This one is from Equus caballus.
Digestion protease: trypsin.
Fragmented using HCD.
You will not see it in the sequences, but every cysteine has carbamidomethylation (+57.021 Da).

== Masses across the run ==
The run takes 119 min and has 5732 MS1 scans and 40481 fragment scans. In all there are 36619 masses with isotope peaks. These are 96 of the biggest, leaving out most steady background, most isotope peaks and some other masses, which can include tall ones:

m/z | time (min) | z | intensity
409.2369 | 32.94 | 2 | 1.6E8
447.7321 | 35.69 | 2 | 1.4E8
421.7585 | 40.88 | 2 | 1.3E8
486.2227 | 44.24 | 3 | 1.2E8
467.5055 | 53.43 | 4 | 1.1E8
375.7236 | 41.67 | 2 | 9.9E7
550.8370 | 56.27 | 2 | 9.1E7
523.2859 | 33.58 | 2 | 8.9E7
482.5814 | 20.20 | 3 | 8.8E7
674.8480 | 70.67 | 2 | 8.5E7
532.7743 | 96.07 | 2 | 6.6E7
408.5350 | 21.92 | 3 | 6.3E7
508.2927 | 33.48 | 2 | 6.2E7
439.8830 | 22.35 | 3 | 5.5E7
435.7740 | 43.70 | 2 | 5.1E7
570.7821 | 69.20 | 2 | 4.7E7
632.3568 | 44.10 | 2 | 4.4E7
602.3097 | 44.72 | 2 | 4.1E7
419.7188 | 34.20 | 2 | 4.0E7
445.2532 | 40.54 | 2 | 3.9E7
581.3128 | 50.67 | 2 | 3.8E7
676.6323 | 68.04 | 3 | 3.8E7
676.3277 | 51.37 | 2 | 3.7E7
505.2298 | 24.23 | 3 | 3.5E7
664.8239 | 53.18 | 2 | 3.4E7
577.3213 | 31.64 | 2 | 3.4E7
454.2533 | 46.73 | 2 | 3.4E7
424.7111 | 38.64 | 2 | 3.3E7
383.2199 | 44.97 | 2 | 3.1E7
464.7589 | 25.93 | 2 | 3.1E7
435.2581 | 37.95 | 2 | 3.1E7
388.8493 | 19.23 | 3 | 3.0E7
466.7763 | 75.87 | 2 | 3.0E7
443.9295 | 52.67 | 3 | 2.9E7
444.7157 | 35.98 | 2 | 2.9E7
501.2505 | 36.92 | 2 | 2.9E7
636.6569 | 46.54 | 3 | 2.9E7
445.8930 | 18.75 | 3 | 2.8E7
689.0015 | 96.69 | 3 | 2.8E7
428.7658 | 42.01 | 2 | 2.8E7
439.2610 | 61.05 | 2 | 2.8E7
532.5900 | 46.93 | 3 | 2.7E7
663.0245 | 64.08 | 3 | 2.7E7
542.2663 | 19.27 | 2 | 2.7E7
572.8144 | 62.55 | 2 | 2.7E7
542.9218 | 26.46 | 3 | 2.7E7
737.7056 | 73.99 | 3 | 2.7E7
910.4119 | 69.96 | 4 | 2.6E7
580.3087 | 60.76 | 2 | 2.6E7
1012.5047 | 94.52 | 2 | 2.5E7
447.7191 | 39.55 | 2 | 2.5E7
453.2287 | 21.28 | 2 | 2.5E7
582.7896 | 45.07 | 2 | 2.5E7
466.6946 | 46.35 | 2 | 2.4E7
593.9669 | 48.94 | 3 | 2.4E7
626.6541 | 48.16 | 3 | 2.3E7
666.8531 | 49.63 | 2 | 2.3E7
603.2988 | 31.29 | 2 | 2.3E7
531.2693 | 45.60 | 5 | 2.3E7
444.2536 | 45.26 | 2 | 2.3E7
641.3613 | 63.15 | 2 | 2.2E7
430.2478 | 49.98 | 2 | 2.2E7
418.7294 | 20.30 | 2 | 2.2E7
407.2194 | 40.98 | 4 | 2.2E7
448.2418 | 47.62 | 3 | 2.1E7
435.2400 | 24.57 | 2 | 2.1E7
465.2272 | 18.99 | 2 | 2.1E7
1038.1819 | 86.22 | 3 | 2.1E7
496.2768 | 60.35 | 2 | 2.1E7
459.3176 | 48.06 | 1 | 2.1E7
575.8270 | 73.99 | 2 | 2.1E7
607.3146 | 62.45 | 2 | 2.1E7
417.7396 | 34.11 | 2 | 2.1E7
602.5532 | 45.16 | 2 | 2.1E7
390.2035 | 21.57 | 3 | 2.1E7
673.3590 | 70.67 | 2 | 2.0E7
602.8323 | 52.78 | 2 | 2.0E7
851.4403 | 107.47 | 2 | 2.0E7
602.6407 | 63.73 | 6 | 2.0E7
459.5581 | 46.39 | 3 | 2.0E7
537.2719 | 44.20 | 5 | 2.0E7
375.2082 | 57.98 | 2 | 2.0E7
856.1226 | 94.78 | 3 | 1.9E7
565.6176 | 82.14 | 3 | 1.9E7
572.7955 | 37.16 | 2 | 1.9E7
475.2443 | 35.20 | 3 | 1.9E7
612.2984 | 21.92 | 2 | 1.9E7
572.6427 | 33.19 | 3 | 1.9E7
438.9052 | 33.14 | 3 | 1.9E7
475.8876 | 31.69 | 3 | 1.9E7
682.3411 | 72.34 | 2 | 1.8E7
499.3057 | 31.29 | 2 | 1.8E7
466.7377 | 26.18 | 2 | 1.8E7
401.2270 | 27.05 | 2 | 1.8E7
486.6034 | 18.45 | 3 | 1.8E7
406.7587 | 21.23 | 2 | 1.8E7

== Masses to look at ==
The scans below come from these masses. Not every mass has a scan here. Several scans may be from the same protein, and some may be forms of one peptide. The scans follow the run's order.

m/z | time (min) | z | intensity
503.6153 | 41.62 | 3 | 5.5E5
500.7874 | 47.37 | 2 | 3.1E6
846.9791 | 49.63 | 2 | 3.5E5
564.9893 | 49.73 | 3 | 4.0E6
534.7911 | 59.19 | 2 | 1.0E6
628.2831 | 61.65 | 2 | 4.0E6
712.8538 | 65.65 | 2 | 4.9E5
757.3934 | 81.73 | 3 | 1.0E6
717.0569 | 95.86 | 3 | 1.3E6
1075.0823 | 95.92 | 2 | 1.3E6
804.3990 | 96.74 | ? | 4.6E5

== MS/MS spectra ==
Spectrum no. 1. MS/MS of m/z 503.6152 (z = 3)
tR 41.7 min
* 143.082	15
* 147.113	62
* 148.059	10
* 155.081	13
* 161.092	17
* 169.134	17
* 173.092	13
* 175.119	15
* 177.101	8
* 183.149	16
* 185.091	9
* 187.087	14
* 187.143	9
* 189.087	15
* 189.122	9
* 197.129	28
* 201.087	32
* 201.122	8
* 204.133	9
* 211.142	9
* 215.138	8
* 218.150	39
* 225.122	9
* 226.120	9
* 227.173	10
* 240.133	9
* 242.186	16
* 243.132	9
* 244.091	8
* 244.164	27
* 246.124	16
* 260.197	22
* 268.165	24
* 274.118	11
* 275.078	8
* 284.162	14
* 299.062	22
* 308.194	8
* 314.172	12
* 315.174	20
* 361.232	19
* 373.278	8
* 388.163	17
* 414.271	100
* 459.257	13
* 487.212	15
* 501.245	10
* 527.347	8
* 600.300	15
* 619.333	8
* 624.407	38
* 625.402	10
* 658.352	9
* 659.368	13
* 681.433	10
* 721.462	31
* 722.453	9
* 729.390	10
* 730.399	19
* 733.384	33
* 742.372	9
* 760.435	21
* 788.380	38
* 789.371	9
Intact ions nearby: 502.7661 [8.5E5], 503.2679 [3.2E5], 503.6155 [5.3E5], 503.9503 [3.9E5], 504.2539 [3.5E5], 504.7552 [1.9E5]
Suggested sequence: STLKENDPPIPVAK (99%)
Labelled peaks: y1 = 147.113 | y2 = 218.150 | y4 = 414.271 | y6 = 624.407 | y7 = 721.462 | y7++ = 361.232 | b2 = 189.087 | b7 = 788.380 | y2-NH3 = 201.122 | b3-H2O = 284.162 | a2 = 161.092 | int PVA = 268.165 | int PPI = 308.194 | int KEND = 487.212

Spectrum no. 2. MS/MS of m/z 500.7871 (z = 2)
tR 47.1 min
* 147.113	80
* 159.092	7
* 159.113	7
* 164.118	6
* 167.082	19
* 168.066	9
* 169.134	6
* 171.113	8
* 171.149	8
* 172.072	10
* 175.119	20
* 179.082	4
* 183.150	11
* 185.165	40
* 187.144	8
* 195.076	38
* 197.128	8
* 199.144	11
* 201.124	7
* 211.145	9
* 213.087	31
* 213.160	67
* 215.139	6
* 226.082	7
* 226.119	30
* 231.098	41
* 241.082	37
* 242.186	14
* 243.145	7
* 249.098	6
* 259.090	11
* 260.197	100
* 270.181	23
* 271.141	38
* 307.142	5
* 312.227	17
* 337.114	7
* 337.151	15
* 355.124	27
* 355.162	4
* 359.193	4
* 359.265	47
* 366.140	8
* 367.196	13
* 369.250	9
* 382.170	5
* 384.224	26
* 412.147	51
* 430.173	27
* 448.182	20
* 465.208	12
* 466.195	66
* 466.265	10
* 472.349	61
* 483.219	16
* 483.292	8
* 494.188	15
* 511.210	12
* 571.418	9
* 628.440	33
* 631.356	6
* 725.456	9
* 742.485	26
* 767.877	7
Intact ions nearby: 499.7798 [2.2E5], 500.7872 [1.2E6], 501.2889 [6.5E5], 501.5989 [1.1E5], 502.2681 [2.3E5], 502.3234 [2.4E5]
Suggested sequence: EENGVLVLK (99%)
Labelled peaks: y1 = 147.113 | y2 = 260.197 | y3 = 359.265 | y4 = 472.349 | y5 = 571.418 | y6 = 628.440 | y7 = 742.485 | b2 = 259.090 | y2-H2O = 242.186 | y7-NH3 = 725.456 | b2-H2O = 241.082 | b3-H2O = 355.124 | b4-H2O = 412.147 | b5-H2O = 511.210 | a2 = 231.098 | int NG = 172.072 | int VL-CO = 185.165 | int VL = 213.160 | int GVL = 270.181 | int NGV = 271.141 | int VLV = 312.227 | int GVLV = 369.250 | int NGVL = 384.224

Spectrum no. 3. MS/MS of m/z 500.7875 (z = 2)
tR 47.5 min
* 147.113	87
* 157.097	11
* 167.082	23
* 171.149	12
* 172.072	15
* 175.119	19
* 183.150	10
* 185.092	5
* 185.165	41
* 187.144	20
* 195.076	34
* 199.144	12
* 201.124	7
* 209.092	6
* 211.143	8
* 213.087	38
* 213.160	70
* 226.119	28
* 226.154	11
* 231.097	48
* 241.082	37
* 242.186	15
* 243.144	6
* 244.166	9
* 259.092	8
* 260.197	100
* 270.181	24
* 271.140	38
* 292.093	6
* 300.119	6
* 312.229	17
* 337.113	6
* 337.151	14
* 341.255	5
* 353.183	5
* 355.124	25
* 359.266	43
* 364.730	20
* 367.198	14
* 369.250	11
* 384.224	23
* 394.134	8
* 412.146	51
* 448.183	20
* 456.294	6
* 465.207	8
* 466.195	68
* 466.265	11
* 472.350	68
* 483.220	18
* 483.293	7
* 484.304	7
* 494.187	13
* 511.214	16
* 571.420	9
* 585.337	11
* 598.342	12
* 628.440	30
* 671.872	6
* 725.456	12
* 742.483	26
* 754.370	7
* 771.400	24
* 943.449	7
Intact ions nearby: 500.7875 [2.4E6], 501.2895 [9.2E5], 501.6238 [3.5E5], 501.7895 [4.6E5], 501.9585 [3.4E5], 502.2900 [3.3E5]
The same precursor as scan 2 and at about the same time. The peaks in common include that scan's b2, y1, y2, y3, y4, y5, y6 and y7.
Suggested sequence: EENGVLVLK (99%)
Labelled peaks: y1 = 147.113 | y2 = 260.197 | y3 = 359.266 | y4 = 472.350 | y5 = 571.420 | y6 = 628.440 | y7 = 742.483 | b2 = 259.092 | y2-H2O = 242.186 | y3-H2O = 341.255 | y7-NH3 = 725.456 | b2-H2O = 241.082 | b3-H2O = 355.124 | b4-H2O = 412.146 | b5-H2O = 511.214 | a2 = 231.097 | int GV = 157.097 | int NG = 172.072 | int VL-CO = 185.165 | int VL = 213.160 | int GVL = 270.181 | int NGV = 271.140 | int VLV = 312.229 | int GVLV = 369.250 | int NGVL = 384.224

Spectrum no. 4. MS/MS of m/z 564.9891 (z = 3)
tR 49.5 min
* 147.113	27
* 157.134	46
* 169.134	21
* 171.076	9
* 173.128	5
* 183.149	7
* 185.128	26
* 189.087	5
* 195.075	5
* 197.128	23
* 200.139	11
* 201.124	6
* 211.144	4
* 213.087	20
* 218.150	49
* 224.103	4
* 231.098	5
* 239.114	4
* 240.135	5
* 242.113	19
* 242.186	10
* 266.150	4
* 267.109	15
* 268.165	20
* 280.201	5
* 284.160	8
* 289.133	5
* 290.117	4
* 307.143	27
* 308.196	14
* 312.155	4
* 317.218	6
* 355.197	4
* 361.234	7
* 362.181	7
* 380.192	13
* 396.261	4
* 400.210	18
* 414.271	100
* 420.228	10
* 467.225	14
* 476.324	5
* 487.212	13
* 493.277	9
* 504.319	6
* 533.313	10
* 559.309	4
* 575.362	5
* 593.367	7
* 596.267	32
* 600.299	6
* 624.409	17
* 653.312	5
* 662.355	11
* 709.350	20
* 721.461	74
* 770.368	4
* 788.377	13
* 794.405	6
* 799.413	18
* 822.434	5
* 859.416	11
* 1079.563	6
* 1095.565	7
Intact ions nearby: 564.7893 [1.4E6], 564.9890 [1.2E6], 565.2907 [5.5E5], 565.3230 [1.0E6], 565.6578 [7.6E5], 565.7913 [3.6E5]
Against scan 1, this peptide measures about 184.12 Da heavier. Recurring here: that scan's y1, y2, y4, y6, y7 and y7++.
Suggested sequence: IASTLKENDPPIPVAK (99%)
Labelled peaks: y1 = 147.113 | y2 = 218.150 | y3 = 317.218 | y4 = 414.271 | y6 = 624.409 | y7 = 721.461 | y7++ = 361.234 | b2 = 185.128 | y2-H2O = 200.139 | y2-NH3 = 201.124 | y4-H2O = 396.261 | b4-H2O = 355.197 | a2 = 157.134 | prec-NH3+++ = 559.309 | int PV-CO = 169.134 | int ST-H2O = 171.076 | int PI-CO = 183.149 | int ST = 189.087 | int PV = 197.128 | int PI = 211.144 | int DP = 213.087 | int LK = 242.186 | int PVA = 268.165 | int PPI = 308.196 | int KEND = 487.212 | int PPIPV = 504.319

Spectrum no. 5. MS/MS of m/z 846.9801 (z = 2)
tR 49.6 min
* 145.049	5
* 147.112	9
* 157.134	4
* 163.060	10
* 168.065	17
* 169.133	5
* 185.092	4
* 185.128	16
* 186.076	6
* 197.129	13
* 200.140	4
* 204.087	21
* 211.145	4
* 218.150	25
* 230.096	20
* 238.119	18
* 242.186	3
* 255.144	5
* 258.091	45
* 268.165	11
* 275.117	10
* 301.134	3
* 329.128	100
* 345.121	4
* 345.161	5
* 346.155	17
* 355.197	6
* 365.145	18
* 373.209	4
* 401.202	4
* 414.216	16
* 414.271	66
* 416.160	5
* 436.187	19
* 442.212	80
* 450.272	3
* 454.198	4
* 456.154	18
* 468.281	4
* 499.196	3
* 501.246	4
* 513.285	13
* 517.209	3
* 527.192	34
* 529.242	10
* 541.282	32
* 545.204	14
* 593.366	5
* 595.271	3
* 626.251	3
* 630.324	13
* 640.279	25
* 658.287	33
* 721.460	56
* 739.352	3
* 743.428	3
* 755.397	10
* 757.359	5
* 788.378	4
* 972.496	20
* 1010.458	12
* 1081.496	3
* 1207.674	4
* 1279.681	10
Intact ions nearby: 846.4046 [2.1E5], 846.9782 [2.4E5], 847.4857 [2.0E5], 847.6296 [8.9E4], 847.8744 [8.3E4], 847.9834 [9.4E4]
The same neutral mass as scan 4, in a different charge state and at about the same time. The peaks in common include scan 4's b2, y1, y2, y4 and y7.
Suggested sequence: IASTLKENDPPIPVAK (99%)
Labelled peaks: y1 = 147.112 | y2 = 218.150 | y4 = 414.271 | y7 = 721.460 | y11 = 1207.674 | b2 = 185.128 | b4 = 373.209 | b7 = 743.428 | b9 = 972.496 | b12 = 1279.681 | y2-H2O = 200.140 | b4-H2O = 355.197 | b5-H2O = 468.281 | a2 = 157.134 | int PVA = 268.165

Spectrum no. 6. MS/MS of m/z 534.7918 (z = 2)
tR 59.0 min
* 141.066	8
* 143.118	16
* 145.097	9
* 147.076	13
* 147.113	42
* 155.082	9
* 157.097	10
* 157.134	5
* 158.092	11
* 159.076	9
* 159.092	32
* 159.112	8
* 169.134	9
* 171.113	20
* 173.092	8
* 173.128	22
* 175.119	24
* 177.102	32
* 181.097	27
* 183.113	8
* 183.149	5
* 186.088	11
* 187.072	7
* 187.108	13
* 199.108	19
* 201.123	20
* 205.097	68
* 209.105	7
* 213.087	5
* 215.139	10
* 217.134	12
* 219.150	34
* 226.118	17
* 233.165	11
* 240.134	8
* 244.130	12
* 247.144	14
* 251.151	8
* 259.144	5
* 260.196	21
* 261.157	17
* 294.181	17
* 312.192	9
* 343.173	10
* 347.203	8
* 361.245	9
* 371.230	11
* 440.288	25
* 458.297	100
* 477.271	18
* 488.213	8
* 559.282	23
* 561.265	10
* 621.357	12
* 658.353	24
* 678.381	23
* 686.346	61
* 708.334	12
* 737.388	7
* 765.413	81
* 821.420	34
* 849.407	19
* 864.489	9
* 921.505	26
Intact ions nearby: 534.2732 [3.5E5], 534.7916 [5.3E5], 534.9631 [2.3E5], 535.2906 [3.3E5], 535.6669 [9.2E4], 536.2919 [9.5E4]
Suggested sequence: FGVSGYPTLK (99%)
Labelled peaks: y1 = 147.113 | y2 = 260.196 | y3 = 361.245 | y4 = 458.297 | y5 = 621.357 | y6 = 678.381 | y7 = 765.413 | y8 = 864.489 | y9 = 921.505 | b2 = 205.097 | b7 = 708.334 | y4-H2O = 440.288 | a2 = 177.102 | int GVS-H2O = 226.118 | int GVS = 244.130 | int PTL-H2O = 294.181 | int PTL = 312.192

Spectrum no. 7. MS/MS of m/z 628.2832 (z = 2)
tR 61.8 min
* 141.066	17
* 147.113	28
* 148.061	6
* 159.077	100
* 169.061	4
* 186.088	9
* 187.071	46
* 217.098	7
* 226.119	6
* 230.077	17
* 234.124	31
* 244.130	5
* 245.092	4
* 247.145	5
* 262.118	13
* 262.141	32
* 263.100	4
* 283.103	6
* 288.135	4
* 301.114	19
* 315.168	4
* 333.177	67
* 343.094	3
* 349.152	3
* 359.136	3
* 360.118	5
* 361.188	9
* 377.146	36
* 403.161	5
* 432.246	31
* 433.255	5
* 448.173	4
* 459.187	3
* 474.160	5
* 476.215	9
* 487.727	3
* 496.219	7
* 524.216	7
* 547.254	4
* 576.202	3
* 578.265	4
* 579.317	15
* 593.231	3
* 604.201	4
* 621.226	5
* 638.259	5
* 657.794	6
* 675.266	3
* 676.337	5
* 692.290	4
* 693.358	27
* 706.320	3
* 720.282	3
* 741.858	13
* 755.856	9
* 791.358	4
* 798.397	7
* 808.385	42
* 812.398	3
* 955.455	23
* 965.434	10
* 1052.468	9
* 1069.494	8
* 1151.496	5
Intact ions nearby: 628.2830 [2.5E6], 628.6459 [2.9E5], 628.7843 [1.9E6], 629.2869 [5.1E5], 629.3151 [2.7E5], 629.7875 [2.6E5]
Suggested sequence: DANFDNFVADK (99%)
Labelled peaks: y1 = 147.113 | y2 = 262.141 | y3 = 333.177 | y4 = 432.246 | y5 = 579.317 | y6 = 693.358 | y7 = 808.385 | y8 = 955.455 | y9 = 1069.494 | b2 = 187.071 | b3 = 301.114 | y2-H2O = 244.130 | y3-H2O = 315.168 | y6-NH3 = 676.337 | y7-NH3 = 791.358 | y9-NH3 = 1052.468 | b2-H2O = 169.061 | b3-H2O = 283.103 | a2 = 159.077 | int AN = 186.088 | int DN = 230.077 | int NF-CO = 234.124 | int FV = 247.145 | int NF = 262.118 | int NFV = 361.188 | int NFD = 377.146 | int DNFV = 476.215 | int FDNF = 524.216

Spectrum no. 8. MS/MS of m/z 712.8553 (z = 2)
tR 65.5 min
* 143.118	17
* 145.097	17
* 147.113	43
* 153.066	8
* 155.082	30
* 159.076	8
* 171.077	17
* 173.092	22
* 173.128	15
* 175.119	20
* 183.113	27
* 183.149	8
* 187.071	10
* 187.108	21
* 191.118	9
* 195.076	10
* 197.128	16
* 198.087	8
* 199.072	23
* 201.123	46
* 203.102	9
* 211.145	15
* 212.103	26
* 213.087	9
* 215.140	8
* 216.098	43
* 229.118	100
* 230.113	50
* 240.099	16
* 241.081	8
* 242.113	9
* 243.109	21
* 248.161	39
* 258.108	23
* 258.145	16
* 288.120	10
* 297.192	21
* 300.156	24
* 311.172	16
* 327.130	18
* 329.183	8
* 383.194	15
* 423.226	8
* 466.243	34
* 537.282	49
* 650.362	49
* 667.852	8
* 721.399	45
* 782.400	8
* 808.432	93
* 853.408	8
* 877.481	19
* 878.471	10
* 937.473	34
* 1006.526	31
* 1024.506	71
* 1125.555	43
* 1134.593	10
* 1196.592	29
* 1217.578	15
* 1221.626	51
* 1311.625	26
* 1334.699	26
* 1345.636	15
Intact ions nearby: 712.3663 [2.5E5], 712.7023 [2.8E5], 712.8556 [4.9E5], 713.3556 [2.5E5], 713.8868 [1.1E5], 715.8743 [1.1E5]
Suggested sequence: IDATSESALASRFG (99%)
Labelled peaks: y4 = 466.243 | y5 = 537.282 | y6 = 650.362 | y7 = 721.399 | y8 = 808.432 | y9 = 937.473 | y10 = 1024.506 | y11 = 1125.555 | y12 = 1196.592 | y13 = 1311.625 | b2 = 229.118 | b3 = 300.156 | b4-H2O = 383.194 | a2 = 201.123 | int AT-CO = 145.097 | int AT-H2O = 155.082 | int SA = 159.076 | int AT = 173.092 | int DA = 187.071 | int DAT = 288.120

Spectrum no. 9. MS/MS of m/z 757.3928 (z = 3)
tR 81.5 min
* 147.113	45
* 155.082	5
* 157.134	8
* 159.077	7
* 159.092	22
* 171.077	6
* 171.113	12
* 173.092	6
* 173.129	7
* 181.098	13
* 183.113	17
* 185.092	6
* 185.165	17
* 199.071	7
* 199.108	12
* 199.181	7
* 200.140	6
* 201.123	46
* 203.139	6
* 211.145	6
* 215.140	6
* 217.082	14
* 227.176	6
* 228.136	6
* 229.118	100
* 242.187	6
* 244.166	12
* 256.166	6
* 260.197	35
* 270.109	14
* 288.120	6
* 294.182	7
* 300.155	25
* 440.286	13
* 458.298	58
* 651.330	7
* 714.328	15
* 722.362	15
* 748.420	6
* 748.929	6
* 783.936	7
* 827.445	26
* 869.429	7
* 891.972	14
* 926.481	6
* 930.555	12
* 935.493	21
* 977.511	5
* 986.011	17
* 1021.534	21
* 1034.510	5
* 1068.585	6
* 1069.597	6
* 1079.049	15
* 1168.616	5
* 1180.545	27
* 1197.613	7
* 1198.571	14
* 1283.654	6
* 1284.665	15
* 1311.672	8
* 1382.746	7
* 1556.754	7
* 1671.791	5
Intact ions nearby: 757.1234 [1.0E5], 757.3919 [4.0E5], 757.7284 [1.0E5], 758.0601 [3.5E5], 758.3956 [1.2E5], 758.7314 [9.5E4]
Compared with scan 8, the neutral mass is about 845.46 Da heavier. The peaks in common include that scan's b2 and b3. Shifted by that mass: that scan's y5 to 1382.746 (y13 here).
Suggested sequence: IDATSESALASRFGVSGYPTLK (99%)
Labelled peaks: y1 = 147.113 | y2 = 260.197 | y4 = 458.298 | y10 = 1068.585 | y13 = 1382.746 | y14++ = 748.420 | y15++ = 783.936 | y16++ = 827.445 | y17++ = 891.972 | y18++ = 935.493 | y19++ = 986.011 | y20++ = 1021.534 | y21++ = 1079.049 | b2 = 229.118 | b3 = 300.155 | y2-H2O = 242.187 | y4-H2O = 440.286 | y18-H2O++ = 926.481 | y19-NH3++ = 977.511 | a2 = 201.123 | int AT-H2O = 155.082 | int SA = 159.077 | int PT-CO = 171.113 | int AT = 173.092 | int PT-H2O = 181.098 | int SE-H2O = 199.071 | int PT = 199.108 | int TL = 215.140 | int SE = 217.082 | int ALA = 256.166 | int DAT-H2O = 270.109 | int DAT = 288.120 | y10 13C = 1069.597

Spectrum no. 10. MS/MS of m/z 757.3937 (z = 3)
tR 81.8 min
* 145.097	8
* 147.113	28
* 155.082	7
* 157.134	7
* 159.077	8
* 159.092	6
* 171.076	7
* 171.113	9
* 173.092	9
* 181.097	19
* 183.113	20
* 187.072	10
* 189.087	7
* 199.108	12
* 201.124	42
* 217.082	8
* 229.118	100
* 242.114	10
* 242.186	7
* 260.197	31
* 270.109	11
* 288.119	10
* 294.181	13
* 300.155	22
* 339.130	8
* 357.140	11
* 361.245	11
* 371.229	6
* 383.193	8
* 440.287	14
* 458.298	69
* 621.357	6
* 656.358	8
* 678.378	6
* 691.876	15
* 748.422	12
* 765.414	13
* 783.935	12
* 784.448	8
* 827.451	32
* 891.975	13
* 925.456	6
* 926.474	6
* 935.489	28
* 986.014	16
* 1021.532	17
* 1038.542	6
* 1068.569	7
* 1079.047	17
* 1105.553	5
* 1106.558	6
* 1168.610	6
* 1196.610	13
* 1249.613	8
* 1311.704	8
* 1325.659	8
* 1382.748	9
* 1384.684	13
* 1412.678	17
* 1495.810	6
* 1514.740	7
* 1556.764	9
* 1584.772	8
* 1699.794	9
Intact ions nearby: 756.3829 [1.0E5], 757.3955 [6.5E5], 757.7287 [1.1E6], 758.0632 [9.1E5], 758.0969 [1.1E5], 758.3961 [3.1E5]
The same precursor as scan 9 and at about the same time. Recurring here: that scan's y14++, y15++, y16++, y17++, y18++, y19++, y20++ and y21++.
Suggested sequence: IDATSESALASRFGVSGYPTLK (99%)
Labelled peaks: y1 = 147.113 | y2 = 260.197 | y3 = 361.245 | y4 = 458.298 | y5 = 621.357 | y6 = 678.378 | y7 = 765.414 | y10 = 1068.569 | y12 = 1311.704 | y12++ = 656.358 | y13 = 1382.748 | y13++ = 691.876 | y14++ = 748.422 | y15++ = 783.935 | y16++ = 827.451 | y17++ = 891.975 | y18++ = 935.489 | y19++ = 986.014 | y20++ = 1021.532 | y21++ = 1079.047 | b2 = 229.118 | b3 = 300.155 | y2-H2O = 242.186 | y4-H2O = 440.287 | b4-H2O = 383.193 | a2 = 201.124 | int AT-CO = 145.097 | int AT-H2O = 155.082 | int SA = 159.077 | int TS-H2O = 171.076 | int PT-CO = 171.113 | int AT = 173.092 | int PT-H2O = 181.097 | int DA = 187.072 | int TS = 189.087 | int PT = 199.108 | int SE = 217.082 | int DAT-H2O = 270.109 | int DAT = 288.119

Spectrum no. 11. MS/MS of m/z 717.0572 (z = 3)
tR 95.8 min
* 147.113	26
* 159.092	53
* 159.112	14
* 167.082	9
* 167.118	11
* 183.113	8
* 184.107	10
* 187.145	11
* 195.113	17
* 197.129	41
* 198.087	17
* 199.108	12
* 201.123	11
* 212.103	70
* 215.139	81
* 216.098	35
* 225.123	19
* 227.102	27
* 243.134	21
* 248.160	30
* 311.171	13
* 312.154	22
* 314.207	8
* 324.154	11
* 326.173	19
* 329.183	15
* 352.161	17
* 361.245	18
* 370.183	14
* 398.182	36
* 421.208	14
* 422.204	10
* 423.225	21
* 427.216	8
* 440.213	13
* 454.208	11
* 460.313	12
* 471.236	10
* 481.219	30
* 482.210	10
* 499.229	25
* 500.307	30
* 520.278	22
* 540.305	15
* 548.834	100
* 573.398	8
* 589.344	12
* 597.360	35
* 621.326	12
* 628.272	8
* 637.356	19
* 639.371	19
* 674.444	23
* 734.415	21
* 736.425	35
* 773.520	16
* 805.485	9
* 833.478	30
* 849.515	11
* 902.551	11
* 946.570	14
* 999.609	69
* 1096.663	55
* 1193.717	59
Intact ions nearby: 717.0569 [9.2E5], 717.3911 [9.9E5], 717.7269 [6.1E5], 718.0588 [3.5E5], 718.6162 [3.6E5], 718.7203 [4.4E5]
Suggested sequence: EISQPNWTPPPEVTLVLTK (99%)
Labelled peaks: y1 = 147.113 | y2 = 248.160 | y3 = 361.245 | y4 = 460.313 | y5 = 573.398 | y6 = 674.444 | y7 = 773.520 | y8 = 902.551 | y9 = 999.609 | y9++ = 500.307 | y10 = 1096.663 | y10++ = 548.834 | y11 = 1193.717 | y11++ = 597.360 | b2 = 243.134 | y12-NH3++ = 639.371 | b2-H2O = 225.123 | b3-H2O = 312.154 | b4-H2O = 440.213 | a2 = 215.139 | int PP-CO = 167.118 | int IS-H2O = 183.113 | int PN-CO = 184.107 | int PP = 195.113 | int SQ-H2O = 198.087 | int TP = 199.108 | int IS = 201.123 | int PN = 212.103 | int SQ = 216.098 | int PE = 227.102 | int ISQ-H2O = 311.171 | int VTL = 314.207 | int PPE = 324.154 | int PEV = 326.173 | int ISQ = 329.183 | int PNW = 398.182 | int PPPE = 421.208 | int PPEV = 423.225 | int PEVT = 427.216 | int PNWT = 499.229 | int PPPEV = 520.278 | int PEVTL = 540.305 | int PPPEVT = 621.326 | int PPEVTL = 637.356 | Imm-W = 159.092

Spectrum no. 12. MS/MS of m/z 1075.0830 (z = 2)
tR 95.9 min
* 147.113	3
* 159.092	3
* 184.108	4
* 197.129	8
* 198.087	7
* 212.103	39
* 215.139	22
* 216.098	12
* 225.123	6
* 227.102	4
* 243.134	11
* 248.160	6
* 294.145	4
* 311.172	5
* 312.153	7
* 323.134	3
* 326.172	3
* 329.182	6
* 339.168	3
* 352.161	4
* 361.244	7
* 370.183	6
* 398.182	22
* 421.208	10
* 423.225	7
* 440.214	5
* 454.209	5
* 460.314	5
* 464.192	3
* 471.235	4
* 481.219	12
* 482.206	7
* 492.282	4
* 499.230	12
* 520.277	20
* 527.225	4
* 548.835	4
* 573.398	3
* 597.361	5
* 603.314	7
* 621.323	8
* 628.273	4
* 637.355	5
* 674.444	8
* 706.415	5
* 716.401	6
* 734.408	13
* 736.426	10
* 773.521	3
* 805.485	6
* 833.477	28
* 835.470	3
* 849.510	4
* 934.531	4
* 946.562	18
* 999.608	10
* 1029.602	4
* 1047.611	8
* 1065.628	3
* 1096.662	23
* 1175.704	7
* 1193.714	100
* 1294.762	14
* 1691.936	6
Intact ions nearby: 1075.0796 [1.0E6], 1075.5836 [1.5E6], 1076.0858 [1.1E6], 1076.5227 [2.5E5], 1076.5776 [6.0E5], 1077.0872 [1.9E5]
Same neutral mass as scan 11, at another charge and at about the same time. The peaks in common include scan 11's y4, y5, y6, y9, y10, y10++, y11 and y11++.
Suggested sequence: EISQPNWTPPPEVTLVLTK (99%)
Labelled peaks: y1 = 147.113 | y2 = 248.160 | y3 = 361.244 | y4 = 460.314 | y5 = 573.398 | y6 = 674.444 | y9 = 999.608 | y10 = 1096.662 | y10++ = 548.835 | y11 = 1193.714 | y11++ = 597.361 | y12 = 1294.762 | y15 = 1691.936 | b2 = 243.134 | y11-H2O = 1175.704 | b2-H2O = 225.123 | b3-H2O = 312.153 | b4-H2O = 440.214 | a2 = 215.139 | int PN-CO = 184.108 | int SQ-H2O = 198.087 | int PN = 212.103 | int SQ = 216.098 | int PE = 227.102 | int ISQ-H2O = 311.172 | int PEV = 326.172 | int ISQ = 329.182 | int PNW = 398.182 | int PPPE = 421.208 | int PPEV = 423.225 | int PNWT = 499.230 | int PPPEV = 520.277 | int PPPEVT = 621.323 | int PPEVTL = 637.355 | Imm-W = 159.092

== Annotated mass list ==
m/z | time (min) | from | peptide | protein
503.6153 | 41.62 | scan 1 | STLKENDPPIPVAK | PDIA4
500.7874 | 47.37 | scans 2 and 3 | EENGVLVLK | PDIA4
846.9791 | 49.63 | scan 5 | IASTLKENDPPIPVAK | PDIA4
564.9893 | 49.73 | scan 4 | IASTLKENDPPIPVAK | PDIA4
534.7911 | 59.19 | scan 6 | FGVSGYPTLK | PDIA4
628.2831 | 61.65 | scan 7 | DANFDNFVADK | PDIA4
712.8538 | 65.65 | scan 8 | IDATSESALASRFG | PDIA4
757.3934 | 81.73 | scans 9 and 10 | IDATSESALASRFGVSGYPTLK | PDIA4
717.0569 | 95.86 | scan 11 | EISQPNWTPPPEVTLVLTK | PDIA4
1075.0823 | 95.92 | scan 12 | EISQPNWTPPPEVTLVLTK | PDIA4
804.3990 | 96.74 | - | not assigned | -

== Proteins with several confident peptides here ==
- Scans 1, 2, 3, 4, 5, 6, 7, 8, 9, 10, 11 and 12: 8 peptides of Protein disulfide-isomerase (PDIA4, F6WGL8). These scans cover residues 663-682, 707-744 and 769-787 of its 1248 residues.